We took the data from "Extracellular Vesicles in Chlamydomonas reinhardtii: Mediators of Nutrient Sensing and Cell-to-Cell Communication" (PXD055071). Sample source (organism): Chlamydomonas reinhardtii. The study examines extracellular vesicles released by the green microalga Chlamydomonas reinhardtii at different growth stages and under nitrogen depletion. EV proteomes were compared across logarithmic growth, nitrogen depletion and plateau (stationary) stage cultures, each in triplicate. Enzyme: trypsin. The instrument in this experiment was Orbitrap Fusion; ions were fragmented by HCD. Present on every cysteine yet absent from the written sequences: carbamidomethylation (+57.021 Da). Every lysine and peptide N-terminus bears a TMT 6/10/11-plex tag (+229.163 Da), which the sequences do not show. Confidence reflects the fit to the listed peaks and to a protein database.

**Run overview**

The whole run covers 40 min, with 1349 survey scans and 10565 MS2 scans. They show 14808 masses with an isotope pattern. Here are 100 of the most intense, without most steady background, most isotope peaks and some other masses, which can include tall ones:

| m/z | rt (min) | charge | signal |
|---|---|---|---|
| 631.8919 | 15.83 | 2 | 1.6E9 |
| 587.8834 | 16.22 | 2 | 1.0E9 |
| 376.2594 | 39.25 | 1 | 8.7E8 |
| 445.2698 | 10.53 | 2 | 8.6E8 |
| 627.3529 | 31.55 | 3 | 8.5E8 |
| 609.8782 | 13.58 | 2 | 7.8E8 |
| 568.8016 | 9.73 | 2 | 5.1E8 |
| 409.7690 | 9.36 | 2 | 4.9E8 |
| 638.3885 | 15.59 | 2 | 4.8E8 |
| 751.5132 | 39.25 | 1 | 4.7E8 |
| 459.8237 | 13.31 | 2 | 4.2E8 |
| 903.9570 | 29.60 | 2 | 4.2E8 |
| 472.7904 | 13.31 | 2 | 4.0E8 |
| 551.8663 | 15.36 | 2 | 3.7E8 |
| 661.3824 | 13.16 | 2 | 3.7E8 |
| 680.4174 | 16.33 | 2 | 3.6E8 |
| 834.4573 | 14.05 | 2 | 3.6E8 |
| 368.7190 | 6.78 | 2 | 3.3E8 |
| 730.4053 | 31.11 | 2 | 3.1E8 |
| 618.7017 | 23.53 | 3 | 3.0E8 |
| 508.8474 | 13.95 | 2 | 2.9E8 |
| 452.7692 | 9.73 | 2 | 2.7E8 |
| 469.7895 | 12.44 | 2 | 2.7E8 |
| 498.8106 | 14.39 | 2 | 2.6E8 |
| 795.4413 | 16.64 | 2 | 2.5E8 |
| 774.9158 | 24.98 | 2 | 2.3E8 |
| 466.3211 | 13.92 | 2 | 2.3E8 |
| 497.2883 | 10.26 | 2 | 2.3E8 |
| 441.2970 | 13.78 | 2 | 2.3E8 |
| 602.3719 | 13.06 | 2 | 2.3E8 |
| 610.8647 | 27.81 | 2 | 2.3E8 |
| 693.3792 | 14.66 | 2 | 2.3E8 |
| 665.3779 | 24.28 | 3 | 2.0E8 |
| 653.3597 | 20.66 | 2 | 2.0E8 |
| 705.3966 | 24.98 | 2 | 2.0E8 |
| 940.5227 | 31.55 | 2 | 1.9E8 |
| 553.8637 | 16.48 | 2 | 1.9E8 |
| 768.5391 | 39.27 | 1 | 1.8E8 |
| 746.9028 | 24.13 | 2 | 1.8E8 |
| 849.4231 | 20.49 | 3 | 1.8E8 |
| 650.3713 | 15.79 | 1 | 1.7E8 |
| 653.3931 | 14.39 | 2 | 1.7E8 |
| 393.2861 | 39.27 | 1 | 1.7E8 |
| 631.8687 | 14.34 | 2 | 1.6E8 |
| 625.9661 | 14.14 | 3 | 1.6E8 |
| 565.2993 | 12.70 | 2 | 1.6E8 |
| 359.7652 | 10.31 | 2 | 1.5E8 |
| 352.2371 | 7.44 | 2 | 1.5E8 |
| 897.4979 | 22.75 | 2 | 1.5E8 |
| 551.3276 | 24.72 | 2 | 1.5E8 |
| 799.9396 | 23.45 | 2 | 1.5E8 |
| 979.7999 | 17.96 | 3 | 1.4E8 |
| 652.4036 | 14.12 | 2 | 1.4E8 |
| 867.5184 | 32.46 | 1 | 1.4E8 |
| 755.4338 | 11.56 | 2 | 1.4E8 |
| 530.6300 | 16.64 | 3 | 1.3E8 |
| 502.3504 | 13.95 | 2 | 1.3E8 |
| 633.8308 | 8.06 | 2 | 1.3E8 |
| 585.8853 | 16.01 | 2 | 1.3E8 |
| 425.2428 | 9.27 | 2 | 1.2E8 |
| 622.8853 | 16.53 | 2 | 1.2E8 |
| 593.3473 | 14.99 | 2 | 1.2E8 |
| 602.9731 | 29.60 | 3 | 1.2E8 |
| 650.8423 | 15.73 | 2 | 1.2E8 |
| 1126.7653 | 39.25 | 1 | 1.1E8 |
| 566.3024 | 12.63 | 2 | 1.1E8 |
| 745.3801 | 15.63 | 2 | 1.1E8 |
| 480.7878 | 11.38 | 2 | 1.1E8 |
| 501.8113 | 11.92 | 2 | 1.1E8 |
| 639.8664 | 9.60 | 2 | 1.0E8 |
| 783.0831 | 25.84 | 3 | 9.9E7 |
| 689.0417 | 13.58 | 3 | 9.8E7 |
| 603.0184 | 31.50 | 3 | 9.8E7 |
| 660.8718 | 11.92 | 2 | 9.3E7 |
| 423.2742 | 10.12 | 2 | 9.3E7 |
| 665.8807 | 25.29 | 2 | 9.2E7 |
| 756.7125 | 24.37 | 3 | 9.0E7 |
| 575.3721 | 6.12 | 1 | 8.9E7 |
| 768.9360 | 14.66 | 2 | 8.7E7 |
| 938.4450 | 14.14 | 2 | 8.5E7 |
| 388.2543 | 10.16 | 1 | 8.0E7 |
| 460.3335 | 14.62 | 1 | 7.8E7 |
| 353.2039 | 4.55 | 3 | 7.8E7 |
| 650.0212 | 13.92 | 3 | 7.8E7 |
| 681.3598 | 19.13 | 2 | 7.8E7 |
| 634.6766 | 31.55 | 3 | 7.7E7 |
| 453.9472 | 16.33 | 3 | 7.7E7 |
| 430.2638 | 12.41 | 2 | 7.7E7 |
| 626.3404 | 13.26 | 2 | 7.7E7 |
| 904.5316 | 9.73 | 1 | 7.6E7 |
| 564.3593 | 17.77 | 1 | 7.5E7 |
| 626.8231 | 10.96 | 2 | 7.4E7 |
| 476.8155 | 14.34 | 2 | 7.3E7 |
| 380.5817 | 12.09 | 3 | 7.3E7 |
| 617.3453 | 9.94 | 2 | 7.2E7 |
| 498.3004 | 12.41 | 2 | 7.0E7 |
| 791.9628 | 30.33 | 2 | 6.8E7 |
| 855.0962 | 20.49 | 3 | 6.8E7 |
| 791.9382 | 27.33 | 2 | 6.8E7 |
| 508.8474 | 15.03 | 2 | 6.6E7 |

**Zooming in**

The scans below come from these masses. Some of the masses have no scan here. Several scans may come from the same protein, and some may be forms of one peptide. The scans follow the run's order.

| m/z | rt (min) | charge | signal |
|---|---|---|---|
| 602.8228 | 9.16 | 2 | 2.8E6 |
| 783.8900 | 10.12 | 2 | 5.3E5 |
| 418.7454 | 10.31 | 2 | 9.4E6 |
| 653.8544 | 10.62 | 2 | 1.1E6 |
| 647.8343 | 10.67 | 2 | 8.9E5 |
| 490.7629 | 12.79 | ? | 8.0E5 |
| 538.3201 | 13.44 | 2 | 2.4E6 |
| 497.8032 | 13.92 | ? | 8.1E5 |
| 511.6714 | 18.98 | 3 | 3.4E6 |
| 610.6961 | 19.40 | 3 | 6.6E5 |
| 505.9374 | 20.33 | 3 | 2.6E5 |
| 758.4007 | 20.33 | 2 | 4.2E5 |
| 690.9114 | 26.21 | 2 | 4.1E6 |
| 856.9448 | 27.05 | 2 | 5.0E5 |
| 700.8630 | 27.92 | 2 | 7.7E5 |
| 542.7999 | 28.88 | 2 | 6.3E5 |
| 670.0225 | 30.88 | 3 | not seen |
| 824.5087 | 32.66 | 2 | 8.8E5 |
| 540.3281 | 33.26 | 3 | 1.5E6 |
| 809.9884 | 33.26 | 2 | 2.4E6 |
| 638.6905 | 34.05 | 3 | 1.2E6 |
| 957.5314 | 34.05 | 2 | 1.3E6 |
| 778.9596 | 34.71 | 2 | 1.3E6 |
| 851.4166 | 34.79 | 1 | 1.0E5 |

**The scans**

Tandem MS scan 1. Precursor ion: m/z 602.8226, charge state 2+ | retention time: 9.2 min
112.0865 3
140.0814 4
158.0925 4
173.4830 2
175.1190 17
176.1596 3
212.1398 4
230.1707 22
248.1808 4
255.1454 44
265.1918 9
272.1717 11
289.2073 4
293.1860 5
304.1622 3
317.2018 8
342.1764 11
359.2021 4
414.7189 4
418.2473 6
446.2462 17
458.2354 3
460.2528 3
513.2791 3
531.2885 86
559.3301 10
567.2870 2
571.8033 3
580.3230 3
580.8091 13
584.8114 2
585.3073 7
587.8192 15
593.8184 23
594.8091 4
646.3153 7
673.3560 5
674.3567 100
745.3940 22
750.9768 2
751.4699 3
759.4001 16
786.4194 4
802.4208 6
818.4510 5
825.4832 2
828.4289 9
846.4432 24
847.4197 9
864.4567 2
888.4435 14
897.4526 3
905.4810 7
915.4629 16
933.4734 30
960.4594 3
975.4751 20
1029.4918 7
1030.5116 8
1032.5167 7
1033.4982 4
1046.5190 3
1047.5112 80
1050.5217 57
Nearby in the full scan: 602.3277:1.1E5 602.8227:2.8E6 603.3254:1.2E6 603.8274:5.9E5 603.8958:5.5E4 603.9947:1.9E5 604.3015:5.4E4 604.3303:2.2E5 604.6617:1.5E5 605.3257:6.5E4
Candidate peptides:
* SELDATSPR, near certain
Protein: glutamine--tRNA ligase (CHLRE_14g614900v5, A0A2K3CXL9)
Peak assignments:
112.09  imm. R-17
158.09  y1-17
175.12  y1
230.17  whole tag
255.15  y2-17
272.17  y2
289.21  a1
317.20  b1
342.18  y3-17
359.20  y3
418.25  a2
446.25  b2
460.25  y4
513.28  y5-18
531.29  y5
559.33  b3
593.82  precursor-18^2
646.32  y6
674.36  b4
745.39  b5
759.40  y7
818.45  a6
828.43  b6-18
846.44  b6
888.44  y8
905.48  a7
915.46  b7-18
933.47  b7

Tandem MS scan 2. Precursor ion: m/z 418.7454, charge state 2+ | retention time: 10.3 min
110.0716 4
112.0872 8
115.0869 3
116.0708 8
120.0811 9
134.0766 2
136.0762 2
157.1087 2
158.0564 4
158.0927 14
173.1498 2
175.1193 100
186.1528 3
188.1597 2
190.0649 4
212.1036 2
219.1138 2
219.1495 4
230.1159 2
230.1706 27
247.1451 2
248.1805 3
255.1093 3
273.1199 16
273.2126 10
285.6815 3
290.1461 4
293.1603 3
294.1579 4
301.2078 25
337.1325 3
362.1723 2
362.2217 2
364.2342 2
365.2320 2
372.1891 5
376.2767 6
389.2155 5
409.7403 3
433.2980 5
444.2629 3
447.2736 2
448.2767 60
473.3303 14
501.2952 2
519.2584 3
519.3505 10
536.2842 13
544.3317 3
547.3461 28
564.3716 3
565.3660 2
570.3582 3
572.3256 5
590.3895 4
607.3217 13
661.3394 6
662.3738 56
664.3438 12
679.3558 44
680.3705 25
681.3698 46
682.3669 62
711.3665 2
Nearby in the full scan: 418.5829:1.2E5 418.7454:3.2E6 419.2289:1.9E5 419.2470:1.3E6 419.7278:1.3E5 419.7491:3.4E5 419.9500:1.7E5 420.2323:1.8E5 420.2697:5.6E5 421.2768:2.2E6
Candidate peptides: none found

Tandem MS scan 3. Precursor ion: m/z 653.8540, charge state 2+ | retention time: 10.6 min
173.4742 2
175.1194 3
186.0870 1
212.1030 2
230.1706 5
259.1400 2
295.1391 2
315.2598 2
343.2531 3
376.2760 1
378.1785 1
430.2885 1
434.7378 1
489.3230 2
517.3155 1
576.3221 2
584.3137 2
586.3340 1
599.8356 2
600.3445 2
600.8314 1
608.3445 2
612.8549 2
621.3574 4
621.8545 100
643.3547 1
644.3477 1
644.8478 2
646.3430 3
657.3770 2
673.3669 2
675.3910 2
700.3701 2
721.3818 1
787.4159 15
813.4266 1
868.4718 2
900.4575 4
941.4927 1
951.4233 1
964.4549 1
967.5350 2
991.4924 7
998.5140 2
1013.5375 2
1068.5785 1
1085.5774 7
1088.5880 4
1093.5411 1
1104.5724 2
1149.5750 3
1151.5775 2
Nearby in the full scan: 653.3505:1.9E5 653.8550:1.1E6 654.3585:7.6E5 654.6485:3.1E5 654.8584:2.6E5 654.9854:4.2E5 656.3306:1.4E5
Candidate peptides:
* LSSM[Oxidation]GPGGVTR, very likely
Protein: DNA-directed RNA polymerase subunit beta N-terminal section (rpoB1, Q8HTL6)
Peak assignments:
175.12  y1
230.17  whole tag
259.14  y2-17
315.26  a1
343.25  b1
430.29  b2
489.32  a3
517.32  b3
586.33  y6
621.85  precursor-64^2
643.35  y7
644.85  precursor-18^2
646.34  b4-18
657.38  b5-64
721.38  b5
813.43  y9-64
868.47  b8-64
900.46  y10-64
964.45  y10
1013.54  b9-18

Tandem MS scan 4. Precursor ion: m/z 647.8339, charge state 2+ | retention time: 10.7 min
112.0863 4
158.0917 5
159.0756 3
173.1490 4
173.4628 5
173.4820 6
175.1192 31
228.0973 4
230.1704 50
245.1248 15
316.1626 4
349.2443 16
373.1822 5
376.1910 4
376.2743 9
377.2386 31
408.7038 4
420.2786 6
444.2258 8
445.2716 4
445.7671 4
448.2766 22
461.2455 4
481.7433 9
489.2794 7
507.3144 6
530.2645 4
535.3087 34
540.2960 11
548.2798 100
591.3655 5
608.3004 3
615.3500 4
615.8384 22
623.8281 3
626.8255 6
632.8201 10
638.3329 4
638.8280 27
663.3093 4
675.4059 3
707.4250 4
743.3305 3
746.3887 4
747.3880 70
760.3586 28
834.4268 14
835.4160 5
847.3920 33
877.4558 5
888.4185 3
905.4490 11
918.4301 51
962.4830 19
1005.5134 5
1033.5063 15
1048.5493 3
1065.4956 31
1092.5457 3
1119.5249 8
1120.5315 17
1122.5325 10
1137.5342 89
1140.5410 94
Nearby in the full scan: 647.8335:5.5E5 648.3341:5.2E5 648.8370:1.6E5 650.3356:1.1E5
Candidate peptides:
* FASPDSAGASR, near certain
Protein: Phosphofructokinase domain-containing protein (CHLRE_12g553250v5, A8IYM0)
Peak assignments:
112.09  imm. R-17
158.09  y1-17
159.08  int. AS
175.12  y1
230.17  whole tag
245.12  y2-17
316.16  y3-17
349.24  a1
373.18  y4-17
377.24  b1
420.28  a2
444.23  y5-17
448.28  b2
461.25  y5
507.31  a3
530.26  y6-18
535.31  b3
548.28  y6
638.83  precursor-18^2
663.31  y7
743.33  y8-17
747.39  b5
760.36  y8
834.43  b6
847.39  y9
905.45  b7
918.43  y10
962.48  b8
1033.51  b9

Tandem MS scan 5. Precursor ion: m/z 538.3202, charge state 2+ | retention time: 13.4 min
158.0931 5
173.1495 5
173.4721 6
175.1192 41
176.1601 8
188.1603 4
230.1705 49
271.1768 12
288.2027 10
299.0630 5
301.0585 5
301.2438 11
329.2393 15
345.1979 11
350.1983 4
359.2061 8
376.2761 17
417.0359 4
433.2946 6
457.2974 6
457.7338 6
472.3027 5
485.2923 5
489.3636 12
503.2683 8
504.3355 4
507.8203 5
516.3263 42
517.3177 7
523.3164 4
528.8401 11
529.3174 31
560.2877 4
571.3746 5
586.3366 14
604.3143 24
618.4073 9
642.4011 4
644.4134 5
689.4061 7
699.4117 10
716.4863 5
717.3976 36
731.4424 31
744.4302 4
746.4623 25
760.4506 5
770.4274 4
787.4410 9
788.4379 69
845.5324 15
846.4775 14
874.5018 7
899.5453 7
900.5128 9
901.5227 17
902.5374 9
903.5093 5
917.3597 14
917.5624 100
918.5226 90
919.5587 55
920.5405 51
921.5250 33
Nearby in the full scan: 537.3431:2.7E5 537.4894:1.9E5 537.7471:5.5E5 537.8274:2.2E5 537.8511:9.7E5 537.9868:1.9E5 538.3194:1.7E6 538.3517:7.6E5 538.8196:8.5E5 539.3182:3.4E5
Candidate peptides:
* DSATLAIR, near certain
Protein: DNA-directed RNA polymerase subunit beta N-terminal section (rpoB1, Q8HTL6)
Peak assignments:
158.09  y1-17
175.12  y1
230.17  whole tag
271.18  y2-17
288.20  y2
345.20  b1
503.27  b3
529.32  precursor-18^2
604.31  b4
644.41  y6
689.41  a5
717.40  b5
731.44  y7
770.43  b6-18
788.44  b6
901.52  b7

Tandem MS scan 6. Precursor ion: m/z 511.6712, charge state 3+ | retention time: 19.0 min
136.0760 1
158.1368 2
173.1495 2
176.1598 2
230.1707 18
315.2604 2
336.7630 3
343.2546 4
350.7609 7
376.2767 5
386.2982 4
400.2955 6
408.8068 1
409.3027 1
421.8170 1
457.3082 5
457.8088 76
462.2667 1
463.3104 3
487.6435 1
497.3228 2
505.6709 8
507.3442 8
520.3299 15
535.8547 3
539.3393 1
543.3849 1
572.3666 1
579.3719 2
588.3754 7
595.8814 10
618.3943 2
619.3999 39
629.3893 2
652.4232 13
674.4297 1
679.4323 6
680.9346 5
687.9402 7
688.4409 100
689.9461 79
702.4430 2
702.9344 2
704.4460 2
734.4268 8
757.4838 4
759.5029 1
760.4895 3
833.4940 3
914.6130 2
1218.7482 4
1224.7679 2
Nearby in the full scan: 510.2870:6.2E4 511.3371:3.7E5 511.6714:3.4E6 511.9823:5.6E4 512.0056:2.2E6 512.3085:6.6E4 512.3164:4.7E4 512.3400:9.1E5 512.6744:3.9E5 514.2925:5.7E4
Candidate peptides:
* LKVDVGSK, near certain
Protein: Uncharacterized protein (CHLRE_06g299000v5, A8IP00)
Peak assignments:
230.17  whole tag
315.26  a1
343.25  b1
350.76  b2^2
376.28  y1
400.30  b3^2
457.81  b4^2
463.31  y2
505.67  precursor-18^3
507.34  b5^2
520.33  y3
535.85  b6^2
572.37  int. KVD
579.37  b7^2
595.88  y7^2
619.40  y4
734.43  y5
833.49  y6
914.61  b4

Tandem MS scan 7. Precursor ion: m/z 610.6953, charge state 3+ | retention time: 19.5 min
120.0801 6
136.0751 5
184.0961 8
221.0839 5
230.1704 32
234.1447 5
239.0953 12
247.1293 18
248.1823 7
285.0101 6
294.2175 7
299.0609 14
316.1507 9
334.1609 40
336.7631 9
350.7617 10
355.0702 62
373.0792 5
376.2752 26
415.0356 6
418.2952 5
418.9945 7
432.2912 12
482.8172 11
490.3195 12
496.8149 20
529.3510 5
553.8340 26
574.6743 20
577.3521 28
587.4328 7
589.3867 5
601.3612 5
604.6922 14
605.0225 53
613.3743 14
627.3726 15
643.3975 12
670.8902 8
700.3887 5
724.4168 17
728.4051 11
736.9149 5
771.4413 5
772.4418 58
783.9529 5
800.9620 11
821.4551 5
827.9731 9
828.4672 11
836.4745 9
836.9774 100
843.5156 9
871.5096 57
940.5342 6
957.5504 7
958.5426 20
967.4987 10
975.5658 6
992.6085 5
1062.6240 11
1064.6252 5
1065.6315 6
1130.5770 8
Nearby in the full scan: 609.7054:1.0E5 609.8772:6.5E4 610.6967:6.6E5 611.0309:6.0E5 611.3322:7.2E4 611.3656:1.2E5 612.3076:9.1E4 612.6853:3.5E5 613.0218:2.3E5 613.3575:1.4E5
Candidate peptides:
* KIYENFSNK, near certain
Protein: DNA-directed RNA polymerase subunit beta N-terminal section (rpoB1, Q8HTL6)
Peak assignments:
120.08  imm. F
136.08  imm. Y
230.17  whole tag
294.22  b1^2
350.76  b2^2
376.28  y1
432.29  b3^2
490.32  y2
496.81  b4^2
553.83  b5^2
577.35  y3
587.43  b1
604.69  precursor-18^3
605.02  precursor-17^3
627.37  b6^2
670.89  b7^2
724.42  y4
967.50  y6
992.61  b4
1130.58  y7

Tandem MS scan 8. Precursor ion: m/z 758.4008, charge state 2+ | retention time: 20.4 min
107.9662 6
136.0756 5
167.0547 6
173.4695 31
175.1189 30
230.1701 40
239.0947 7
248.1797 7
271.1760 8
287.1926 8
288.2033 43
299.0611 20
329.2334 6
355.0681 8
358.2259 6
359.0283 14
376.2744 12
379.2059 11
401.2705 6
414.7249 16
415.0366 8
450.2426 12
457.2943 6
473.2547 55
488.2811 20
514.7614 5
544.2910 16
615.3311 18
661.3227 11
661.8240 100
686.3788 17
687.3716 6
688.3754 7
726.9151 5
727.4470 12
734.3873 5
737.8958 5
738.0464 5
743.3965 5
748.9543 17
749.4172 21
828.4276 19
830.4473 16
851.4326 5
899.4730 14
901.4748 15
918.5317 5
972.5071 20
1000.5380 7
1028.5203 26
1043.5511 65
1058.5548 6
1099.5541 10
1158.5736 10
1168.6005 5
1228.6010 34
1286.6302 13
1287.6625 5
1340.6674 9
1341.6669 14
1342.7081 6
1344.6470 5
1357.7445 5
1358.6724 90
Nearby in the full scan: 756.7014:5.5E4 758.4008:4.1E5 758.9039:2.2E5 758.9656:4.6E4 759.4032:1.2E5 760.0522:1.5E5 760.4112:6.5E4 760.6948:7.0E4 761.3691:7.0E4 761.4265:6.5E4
Candidate peptides:
* GADAAAAAAEAELR, near certain
Protein: Uncharacterized protein (CHLRE_10g448350v5, A0A2K3DB00)
Peak assignments:
175.12  y1
230.17  whole tag
271.18  y2-17
287.19  b1
288.20  y2
358.23  b2
473.25  b3
488.28  y4
544.29  b4
615.33  b5
686.38  b6
688.38  y6
828.43  b8
830.45  y8
899.47  b9
901.47  y9
972.51  y10
1028.52  b10
1043.55  y11
1099.55  b11
1158.57  y12
1228.60  b12
1341.67  b13

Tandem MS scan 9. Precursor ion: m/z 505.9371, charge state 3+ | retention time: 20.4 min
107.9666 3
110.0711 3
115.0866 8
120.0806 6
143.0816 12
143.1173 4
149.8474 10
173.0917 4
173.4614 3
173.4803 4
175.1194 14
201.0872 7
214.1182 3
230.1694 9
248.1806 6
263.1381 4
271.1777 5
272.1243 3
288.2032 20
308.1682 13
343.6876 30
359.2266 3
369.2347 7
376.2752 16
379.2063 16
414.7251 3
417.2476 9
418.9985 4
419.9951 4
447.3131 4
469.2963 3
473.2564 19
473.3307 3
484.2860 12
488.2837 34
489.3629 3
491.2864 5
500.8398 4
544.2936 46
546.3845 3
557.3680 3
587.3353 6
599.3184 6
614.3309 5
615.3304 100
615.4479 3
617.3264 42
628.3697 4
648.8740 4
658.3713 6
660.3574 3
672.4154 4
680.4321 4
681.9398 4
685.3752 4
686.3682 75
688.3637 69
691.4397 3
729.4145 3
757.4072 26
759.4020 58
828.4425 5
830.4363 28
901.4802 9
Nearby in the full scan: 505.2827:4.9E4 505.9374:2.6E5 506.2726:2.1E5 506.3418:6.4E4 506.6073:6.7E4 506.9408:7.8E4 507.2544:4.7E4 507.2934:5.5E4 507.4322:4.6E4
The same neutral mass as scan 8, in a different charge state and at about the same time. The peaks in common include scan 8's b6, b8, y1, y2, y4, y6, y8 and y9.
Candidate peptides:
* GADAAAAAAEAELR, near certain
Protein: Uncharacterized protein (CHLRE_10g448350v5, A0A2K3DB00)
Peak assignments:
115.09  int. AA-28
143.08  int. AA
173.09  int. AE-28
175.12  y1
201.09  int. AE
214.12  int. AAA
230.17  whole tag
271.18  y2-17
272.12  int. AAE
288.20  y2
417.25  y3
473.26  b3
488.28  y4
544.29  b4
587.34  a5
599.32  y5-18
615.33  b5
617.33  y5
658.37  a6
686.37  b6
688.36  y6
729.41  a7
757.41  b7
759.40  y7
828.44  b8
830.44  y8
901.48  y9

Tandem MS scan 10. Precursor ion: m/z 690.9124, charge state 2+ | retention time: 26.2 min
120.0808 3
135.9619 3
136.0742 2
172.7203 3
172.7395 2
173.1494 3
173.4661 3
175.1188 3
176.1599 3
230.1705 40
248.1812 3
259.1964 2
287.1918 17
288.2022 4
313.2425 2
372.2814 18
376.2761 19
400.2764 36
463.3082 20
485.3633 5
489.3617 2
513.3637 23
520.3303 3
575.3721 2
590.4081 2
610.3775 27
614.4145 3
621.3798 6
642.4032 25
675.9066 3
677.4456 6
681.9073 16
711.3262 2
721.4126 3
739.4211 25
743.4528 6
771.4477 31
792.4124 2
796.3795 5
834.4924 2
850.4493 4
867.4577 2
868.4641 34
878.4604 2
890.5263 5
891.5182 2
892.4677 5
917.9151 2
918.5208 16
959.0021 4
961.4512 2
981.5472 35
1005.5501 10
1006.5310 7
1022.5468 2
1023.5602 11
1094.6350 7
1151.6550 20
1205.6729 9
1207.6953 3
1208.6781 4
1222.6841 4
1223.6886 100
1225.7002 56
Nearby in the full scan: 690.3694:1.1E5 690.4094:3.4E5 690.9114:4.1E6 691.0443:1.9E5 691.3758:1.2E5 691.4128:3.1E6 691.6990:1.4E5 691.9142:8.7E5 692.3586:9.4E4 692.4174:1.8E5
Candidate peptides:
* GIIEEFSK, near certain
Protein: DNA-directed RNA polymerase subunit beta N-terminal section (rpoB1, Q8HTL6)
Peak assignments:
120.08  imm. F
230.17  whole tag
259.20  a1
287.19  b1
372.28  a2
376.28  y1
400.28  b2
463.31  y2
485.36  a3
513.36  b3
610.38  y3
642.40  b4
681.91  precursor-18^2
721.41  y4-18
739.42  y4
743.45  a5
771.45  b5
850.45  y5-18
868.46  y5
890.53  a6
918.52  b6
981.55  y6
1005.55  b7
1094.64  y7

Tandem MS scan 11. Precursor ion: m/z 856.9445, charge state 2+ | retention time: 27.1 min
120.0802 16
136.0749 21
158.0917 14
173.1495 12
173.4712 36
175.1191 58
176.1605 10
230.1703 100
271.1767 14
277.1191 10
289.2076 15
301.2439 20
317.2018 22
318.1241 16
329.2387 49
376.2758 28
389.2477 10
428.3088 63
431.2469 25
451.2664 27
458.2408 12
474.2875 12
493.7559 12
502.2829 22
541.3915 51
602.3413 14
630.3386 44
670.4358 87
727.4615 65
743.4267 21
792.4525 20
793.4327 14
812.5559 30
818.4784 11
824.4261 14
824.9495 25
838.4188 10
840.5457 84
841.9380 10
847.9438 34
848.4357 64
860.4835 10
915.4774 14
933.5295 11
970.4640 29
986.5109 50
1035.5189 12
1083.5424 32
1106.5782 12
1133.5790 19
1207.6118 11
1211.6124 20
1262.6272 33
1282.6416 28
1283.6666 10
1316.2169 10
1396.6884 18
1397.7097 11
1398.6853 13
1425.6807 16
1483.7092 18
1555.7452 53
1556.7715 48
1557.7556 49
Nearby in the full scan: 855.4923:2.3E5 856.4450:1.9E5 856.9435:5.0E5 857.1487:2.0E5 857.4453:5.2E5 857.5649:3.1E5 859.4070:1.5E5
Candidate peptides:
* SNAQLDGAFEYLR, near certain
Protein: glutamine--tRNA ligase (CHLRE_14g614900v5, A0A2K3CXL9)
Peak assignments:
120.08  imm. F
136.07  imm. Y
158.09  y1-17
175.12  y1
230.17  whole tag
271.18  y2-17
289.21  a1
317.20  b1
431.25  b2
451.27  y3
474.29  a3
502.28  b3
630.34  b4
743.43  b5
838.42  y7-17
847.94  precursor-18^2
848.44  precursor-17^2
915.48  b7
970.46  y8
986.51  b8
1083.54  y9
1133.58  b9
1211.61  y10
1262.63  b10
1282.64  y11
1396.69  y12
1425.68  b11

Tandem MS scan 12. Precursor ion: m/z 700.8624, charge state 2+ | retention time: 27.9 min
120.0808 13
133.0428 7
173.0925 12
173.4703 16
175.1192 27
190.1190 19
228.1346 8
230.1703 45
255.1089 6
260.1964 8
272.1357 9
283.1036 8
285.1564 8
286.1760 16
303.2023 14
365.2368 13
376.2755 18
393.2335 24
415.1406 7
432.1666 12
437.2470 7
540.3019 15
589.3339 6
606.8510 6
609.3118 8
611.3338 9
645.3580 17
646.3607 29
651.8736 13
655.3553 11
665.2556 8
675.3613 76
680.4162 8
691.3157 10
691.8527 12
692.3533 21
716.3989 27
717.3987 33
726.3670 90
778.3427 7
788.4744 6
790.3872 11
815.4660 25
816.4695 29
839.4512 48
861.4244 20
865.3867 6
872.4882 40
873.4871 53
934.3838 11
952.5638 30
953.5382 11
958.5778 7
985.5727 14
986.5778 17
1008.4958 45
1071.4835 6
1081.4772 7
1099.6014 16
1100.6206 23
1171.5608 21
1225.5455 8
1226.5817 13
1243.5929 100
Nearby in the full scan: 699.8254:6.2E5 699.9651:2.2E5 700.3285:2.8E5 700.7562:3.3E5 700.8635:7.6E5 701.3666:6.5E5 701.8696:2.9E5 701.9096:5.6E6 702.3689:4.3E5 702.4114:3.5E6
Candidate peptides:
* YFADLICNR, near certain
Protein: DNA-directed RNA polymerase subunit beta N-terminal section (rpoB1, Q8HTL6)
Peak assignments:
120.08  imm. F
133.04  imm. C(cam)
175.12  y1
230.17  whole tag
272.14  y2-17
365.24  a1
393.23  b1
432.17  y3-17
540.30  b2
611.33  b3
675.36  y5
691.85  precursor-18^2
692.35  precursor-17^2
726.37  b4
790.39  y6
839.45  b5
861.42  y7
1008.50  y8

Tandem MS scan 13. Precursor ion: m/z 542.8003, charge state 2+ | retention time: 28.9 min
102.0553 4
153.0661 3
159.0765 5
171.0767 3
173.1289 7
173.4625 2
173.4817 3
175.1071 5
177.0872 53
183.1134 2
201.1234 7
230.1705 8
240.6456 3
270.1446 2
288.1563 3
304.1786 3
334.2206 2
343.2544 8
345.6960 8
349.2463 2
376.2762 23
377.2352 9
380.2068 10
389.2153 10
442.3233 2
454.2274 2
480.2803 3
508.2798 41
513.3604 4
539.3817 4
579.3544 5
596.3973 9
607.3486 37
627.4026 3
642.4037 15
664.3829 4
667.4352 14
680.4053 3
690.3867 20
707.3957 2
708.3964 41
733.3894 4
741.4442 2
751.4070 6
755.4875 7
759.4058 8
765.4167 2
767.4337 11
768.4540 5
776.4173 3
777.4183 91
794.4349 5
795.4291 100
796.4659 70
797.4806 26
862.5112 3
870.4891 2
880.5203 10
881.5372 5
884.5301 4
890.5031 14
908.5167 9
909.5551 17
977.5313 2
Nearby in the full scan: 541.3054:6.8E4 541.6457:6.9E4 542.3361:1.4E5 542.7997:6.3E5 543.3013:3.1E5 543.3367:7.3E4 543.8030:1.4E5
Candidate peptides:
* FMVTSISA, near certain
Protein: Uncharacterized protein (CHLRE_06g299000v5, A8IP00)
Peak assignments:
159.08  y2-18
173.13  int. VT-28
177.09  y2
183.11  int. VT-18
201.12  int. VT
230.17  whole tag
270.14  int. VTS-18
288.16  int. VTS
349.25  a1
377.24  b1
480.28  a2
508.28  b2
579.35  a3
607.35  b3
680.41  a4
690.39  b4-18
708.40  b4
767.43  a5
777.42  b5-18
795.43  b5
880.52  a6
890.50  b6-18
908.52  b6
977.53  b7-18

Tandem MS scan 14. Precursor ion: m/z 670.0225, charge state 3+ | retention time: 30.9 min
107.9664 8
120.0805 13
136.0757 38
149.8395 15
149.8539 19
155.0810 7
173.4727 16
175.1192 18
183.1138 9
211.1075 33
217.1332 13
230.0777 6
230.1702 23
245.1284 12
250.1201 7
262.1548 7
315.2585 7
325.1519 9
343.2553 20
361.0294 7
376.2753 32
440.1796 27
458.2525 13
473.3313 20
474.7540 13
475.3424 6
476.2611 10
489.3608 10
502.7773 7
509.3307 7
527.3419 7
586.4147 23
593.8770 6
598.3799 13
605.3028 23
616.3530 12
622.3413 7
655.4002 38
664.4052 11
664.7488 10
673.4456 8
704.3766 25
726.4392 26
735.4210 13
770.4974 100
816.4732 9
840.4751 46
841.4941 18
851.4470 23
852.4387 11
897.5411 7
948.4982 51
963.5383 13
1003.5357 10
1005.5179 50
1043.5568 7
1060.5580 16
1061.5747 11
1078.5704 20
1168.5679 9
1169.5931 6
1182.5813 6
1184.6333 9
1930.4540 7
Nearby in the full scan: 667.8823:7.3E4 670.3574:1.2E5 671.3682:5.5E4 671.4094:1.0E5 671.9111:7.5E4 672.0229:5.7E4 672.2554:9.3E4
Candidate peptides:
* IPSAGANYGPFVEW[Oxidation]VR, likely
Protein: Flagellar associated protein (CHLRE_02g077750v5, A0A2K3E094), if the peptide is right
Peak assignments:
120.08  imm. F
136.08  imm. Y
155.08  int. GP
175.12  y1
217.13  int. PF-28
230.17  whole tag
245.13  int. PF
315.26  a1
343.26  b1
458.25  y3-18
474.75  y7^2
476.26  y3
509.33  b3-18
527.34  b3
598.38  b4
605.30  y4
655.40  b5
704.38  y5
726.44  b6
840.48  b7
851.45  y6
948.50  y7
1003.54  b8
1005.52  y8
1043.56  b9-17
1060.56  b9
1168.57  y9

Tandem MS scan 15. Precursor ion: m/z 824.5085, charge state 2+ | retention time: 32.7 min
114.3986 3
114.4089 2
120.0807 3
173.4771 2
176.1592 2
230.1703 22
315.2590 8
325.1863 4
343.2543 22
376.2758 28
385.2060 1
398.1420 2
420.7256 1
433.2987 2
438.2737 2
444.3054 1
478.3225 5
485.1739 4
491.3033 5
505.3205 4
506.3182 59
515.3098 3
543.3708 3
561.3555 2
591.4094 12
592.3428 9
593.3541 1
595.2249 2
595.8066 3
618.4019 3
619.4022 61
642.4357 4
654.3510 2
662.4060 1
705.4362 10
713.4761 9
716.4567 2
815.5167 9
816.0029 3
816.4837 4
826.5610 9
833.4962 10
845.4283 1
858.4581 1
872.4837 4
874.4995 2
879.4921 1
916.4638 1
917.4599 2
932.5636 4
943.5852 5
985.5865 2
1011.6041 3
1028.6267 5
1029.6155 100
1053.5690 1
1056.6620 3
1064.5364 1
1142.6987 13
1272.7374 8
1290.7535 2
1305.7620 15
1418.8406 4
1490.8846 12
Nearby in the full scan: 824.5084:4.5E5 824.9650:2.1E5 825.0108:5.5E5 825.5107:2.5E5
Candidate peptides:
* LYIPVQLTDK, near certain
Protein: DNA-directed RNA polymerase subunit beta N-terminal section (rpoB1, Q8HTL6)
Peak assignments:
230.17  whole tag
315.26  a1
325.19  int. PVQ
343.25  b1
376.28  y1
438.27  int. IPVQ
478.32  a2
491.30  y2
506.32  b2
515.31  y7^2
591.41  a3
619.40  b3
654.35  int. PVQLTD
705.44  y4
716.46  b4
815.52  b5
816.00  precursor-17^2
833.50  y5
932.56  y6
943.59  b6
1011.60  y7-18
1029.62  y7
1056.66  b7
1142.70  y8
1272.74  b9
1305.76  y9

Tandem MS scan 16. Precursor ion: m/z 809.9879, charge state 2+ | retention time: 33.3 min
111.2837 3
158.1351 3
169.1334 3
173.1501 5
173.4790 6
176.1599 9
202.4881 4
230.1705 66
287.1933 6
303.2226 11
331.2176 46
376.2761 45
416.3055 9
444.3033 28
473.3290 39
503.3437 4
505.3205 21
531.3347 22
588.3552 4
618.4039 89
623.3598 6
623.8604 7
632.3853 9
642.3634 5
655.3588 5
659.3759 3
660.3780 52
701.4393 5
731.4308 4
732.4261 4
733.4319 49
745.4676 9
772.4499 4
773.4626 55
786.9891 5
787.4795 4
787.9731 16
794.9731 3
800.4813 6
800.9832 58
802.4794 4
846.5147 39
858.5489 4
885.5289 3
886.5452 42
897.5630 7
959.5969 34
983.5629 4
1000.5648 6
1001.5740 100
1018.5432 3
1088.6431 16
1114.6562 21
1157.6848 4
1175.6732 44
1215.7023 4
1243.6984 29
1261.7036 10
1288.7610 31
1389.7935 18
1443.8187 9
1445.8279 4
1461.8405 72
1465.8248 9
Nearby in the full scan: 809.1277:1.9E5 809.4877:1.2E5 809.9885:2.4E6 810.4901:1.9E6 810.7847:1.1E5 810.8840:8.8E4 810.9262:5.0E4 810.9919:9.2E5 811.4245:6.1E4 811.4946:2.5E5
Candidate peptides:
* TLSELIDLEK, near certain
Protein: DNA-directed RNA polymerase subunit beta N-terminal section (rpoB1, Q8HTL6)
Peak assignments:
230.17  whole tag
303.22  a1
331.22  b1
376.28  y1
416.31  a2
444.30  b2
503.34  a3
505.32  y2
531.33  b3
618.40  y3
632.39  a4
642.36  b4-18
660.38  b4
733.43  y4
745.47  a5
773.46  b5
800.98  precursor-18^2
846.51  y5
858.55  a6
886.55  b6
959.60  y6
983.56  b7-18
1001.57  b7
1088.64  y7
1114.66  b8
1175.67  y8
1215.70  a9
1243.70  b9
1288.76  y9

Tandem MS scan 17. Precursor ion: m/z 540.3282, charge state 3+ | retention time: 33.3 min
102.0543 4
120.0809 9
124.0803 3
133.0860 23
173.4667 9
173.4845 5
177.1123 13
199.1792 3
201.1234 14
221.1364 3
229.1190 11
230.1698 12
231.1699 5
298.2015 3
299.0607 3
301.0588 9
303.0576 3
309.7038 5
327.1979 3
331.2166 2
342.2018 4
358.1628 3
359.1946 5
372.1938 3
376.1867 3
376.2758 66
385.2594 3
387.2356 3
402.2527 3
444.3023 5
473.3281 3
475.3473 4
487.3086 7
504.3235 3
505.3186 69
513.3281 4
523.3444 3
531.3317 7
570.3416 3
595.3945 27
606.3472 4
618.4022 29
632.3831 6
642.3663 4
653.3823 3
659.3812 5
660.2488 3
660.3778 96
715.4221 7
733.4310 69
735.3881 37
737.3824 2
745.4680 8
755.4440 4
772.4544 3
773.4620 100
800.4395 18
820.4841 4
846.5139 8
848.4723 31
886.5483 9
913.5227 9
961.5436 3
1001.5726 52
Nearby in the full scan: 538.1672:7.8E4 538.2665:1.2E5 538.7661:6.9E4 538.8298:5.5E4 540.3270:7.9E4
Same neutral mass as scan 16, in a different charge state and at about the same time. Shared peaks include that scan's b5, b6, b7, y1, y2, y3, y4 and y5.
Candidate peptides:
* TLSELIDLEK, near certain
Protein: DNA-directed RNA polymerase subunit beta N-terminal section (rpoB1, Q8HTL6)
Peak assignments:
102.05  imm. E
201.12  int. LS
229.12  int. ID
230.17  whole tag
309.70  y3^2
331.22  b1
342.20  int. LID
358.16  int. DLE
376.28  y1
444.30  b2
487.31  y2-18
505.32  y2
513.33  b3-18
531.33  b3
618.40  y3
632.38  a4
642.37  b4-18
660.38  b4
715.42  y4-18
733.43  y4
745.47  a5
755.44  b5-18
773.46  b5
846.51  y5
886.55  b6
1001.57  b7

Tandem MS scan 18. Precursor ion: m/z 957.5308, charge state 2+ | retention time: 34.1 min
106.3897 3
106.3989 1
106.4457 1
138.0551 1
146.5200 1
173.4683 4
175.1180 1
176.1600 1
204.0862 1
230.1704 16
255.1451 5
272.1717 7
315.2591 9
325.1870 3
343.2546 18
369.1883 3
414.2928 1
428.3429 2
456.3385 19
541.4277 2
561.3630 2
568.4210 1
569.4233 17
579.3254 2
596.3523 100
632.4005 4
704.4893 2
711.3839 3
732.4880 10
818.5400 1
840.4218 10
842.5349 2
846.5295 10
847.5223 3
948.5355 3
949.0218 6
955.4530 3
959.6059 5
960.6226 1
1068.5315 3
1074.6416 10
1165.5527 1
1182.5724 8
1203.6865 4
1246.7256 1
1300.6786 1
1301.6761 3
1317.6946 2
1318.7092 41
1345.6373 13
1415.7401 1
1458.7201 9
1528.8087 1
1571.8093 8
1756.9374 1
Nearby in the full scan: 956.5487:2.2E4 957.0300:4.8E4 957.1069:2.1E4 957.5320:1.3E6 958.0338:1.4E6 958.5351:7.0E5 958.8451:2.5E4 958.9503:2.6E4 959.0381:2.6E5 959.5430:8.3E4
Candidate peptides:
* ILLYNLDEDPLNPR, near certain
Protein: DNA-directed RNA polymerase subunit beta N-terminal section (rpoB1, Q8HTL6)
Peak assignments:
175.12  y1
230.17  whole tag
255.15  y2-17
272.17  y2
315.26  a1
325.19  int. PLN
343.25  b1
369.19  y3-17
428.34  a2
456.34  b2
541.43  a3
569.42  b3
579.33  y5-17
596.35  y5
704.49  a4
711.38  y6
732.49  b4
818.54  a5
840.42  y7
846.53  b5
949.02  precursor-17^2
955.45  y8
959.61  b6
1068.53  y9
1074.64  b7
1165.55  y10-17
1182.57  y10
1203.69  b8
1301.68  b9-17
1318.71  b9
1345.64  y11
1458.72  y12
1571.81  y13

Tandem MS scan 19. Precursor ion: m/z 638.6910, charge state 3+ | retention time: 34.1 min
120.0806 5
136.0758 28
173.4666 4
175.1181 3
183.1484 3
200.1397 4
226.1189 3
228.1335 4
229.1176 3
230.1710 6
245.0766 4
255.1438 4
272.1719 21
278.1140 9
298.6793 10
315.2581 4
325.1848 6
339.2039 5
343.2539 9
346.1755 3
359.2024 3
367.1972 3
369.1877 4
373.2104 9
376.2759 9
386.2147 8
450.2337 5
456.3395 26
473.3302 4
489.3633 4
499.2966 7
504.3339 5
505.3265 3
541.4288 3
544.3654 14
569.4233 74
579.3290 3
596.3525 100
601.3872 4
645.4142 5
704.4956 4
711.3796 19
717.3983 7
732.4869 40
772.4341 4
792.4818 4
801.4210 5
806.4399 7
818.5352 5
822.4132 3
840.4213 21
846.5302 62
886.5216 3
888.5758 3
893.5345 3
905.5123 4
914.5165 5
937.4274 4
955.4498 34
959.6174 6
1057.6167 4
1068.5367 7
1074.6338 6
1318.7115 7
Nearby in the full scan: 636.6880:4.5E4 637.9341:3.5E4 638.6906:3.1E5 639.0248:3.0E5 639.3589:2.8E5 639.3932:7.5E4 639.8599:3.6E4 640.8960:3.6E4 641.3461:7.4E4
The same neutral mass as scan 18, in a different charge state and at about the same time. Shared peaks include that scan's b9, y1, y2, y5, y6, y7, y8 and y9.
Candidate peptides:
* ILLYNLDEDPLNPR, near certain
Protein: DNA-directed RNA polymerase subunit beta N-terminal section (rpoB1, Q8HTL6)
Peak assignments:
136.08  imm. Y
175.12  y1
200.14  int. NL-28
228.13  int. NL
229.12  int. LD
230.17  whole tag
245.08  int. DE
255.14  y2-17
272.17  y2
278.11  int. YN
298.68  y5^2
315.26  a1
325.18  int. PLN
343.25  b1
369.19  y3-17
386.21  y3
456.34  b2
499.30  y4
541.43  a3
569.42  b3
579.33  y5-17
596.35  y5
704.50  a4
711.38  y6
732.49  b4
818.54  a5
822.41  y7-18
840.42  y7
846.53  b5
955.45  y8
959.62  b6
1057.62  b7-17
1068.54  y9
1074.63  b7
1318.71  b9

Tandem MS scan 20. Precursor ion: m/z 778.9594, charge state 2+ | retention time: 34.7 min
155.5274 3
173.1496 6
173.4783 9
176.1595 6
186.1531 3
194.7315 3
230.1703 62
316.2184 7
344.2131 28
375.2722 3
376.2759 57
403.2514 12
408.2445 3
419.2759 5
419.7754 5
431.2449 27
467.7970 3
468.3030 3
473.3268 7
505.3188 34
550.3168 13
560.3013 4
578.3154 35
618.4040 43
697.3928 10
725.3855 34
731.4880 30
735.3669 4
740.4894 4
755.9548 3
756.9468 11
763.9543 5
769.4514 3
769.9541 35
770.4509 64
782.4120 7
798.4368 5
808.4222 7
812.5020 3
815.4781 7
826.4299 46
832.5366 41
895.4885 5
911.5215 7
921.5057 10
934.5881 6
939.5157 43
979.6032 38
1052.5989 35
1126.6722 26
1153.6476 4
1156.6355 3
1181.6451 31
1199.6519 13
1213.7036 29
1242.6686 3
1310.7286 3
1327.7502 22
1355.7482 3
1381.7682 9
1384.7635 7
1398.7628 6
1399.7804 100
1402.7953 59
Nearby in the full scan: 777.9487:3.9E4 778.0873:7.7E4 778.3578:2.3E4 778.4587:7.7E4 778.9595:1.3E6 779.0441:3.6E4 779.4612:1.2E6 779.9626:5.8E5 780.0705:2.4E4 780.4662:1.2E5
Candidate peptides:
* NSFFTLLEK, near certain
Protein: DNA-directed RNA polymerase subunit beta N-terminal section (rpoB1, Q8HTL6)
Peak assignments:
230.17  whole tag
316.22  a1
344.21  b1
376.28  y1
403.25  a2
431.24  b2
505.32  y2
550.32  a3
560.30  b3-18
578.32  b3
618.40  y3
697.39  a4
725.39  b4
731.49  y4
769.95  precursor-18^2
770.45  precursor-17^2
798.44  a5
808.42  b5-18
826.43  b5
832.54  y5
911.52  a6
921.51  b6-18
939.52  b6
979.60  y6
1052.60  b7
1126.67  y7
1153.65  a8
1181.65  b8
1213.70  y8

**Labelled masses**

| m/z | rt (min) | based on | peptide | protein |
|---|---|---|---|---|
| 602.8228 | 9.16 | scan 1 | SELDATSPR | glutamine--tRNA ligase (A0A2K3CXL9) |
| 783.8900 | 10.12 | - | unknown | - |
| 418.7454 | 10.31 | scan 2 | unknown | - |
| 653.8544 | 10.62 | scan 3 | LSSM[Oxidation]GPGGVTR | rpoB1 |
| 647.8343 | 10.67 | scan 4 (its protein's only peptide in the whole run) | FASPDSAGASR | Phosphofructokinase domain-containing protein (A8IYM0) (rests on one peptide) |
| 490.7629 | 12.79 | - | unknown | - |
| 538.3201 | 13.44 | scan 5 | DSATLAIR | rpoB1 |
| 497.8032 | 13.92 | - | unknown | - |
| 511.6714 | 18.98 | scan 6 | LKVDVGSK | Uncharacterized protein (A8IP00) |
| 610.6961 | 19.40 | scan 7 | KIYENFSNK | rpoB1 |
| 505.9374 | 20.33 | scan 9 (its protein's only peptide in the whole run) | GADAAAAAAEAELR | Uncharacterized protein (A0A2K3DB00) (rests on one peptide) |
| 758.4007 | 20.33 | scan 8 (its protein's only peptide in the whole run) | GADAAAAAAEAELR | Uncharacterized protein (A0A2K3DB00) (rests on one peptide) |
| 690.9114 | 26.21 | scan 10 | GIIEEFSK | rpoB1 |
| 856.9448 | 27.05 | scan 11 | SNAQLDGAFEYLR | glutamine--tRNA ligase (A0A2K3CXL9) |
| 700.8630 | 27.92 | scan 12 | YFADLICNR | rpoB1 |
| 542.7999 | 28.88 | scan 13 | FMVTSISA | Uncharacterized protein (A8IP00) |
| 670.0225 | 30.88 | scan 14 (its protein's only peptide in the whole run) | IPSAGANYGPFVEW[Oxidation]VR (uncertain) | Flagellar associated protein (A0A2K3E094), if the peptide is right (rests on one peptide) |
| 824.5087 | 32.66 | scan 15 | LYIPVQLTDK | rpoB1 |
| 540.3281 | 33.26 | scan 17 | TLSELIDLEK | rpoB1 |
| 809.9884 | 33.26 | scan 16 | TLSELIDLEK | rpoB1 |
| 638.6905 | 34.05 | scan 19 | ILLYNLDEDPLNPR | rpoB1 |
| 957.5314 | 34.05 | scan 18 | ILLYNLDEDPLNPR | rpoB1 |
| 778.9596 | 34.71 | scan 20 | NSFFTLLEK | rpoB1 |
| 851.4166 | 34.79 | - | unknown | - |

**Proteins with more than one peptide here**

- Scans 1 and 11: 2 peptides of glutamine--tRNA ligase (CHLRE_14g614900v5, A0A2K3CXL9). These scans cover residues 88-100 and 581-589 of its 806 residues.
- Scans 3, 5, 7, 10, 12, 15, 16, 17, 18, 19 and 20: 9 peptides of DNA-directed RNA polymerase subunit beta N-terminal section (rpoB1, Q8HTL6). These scans cover residues 133-149, 192-201, 249-257, 269-277, 326-339, 417-426 and 612-630 of its 822 residues.
- Scans 6 and 13: 2 peptides of Uncharacterized protein (CHLRE_06g299000v5, A8IP00). These scans cover residues 101-108 and 172-179 of its 179 residues.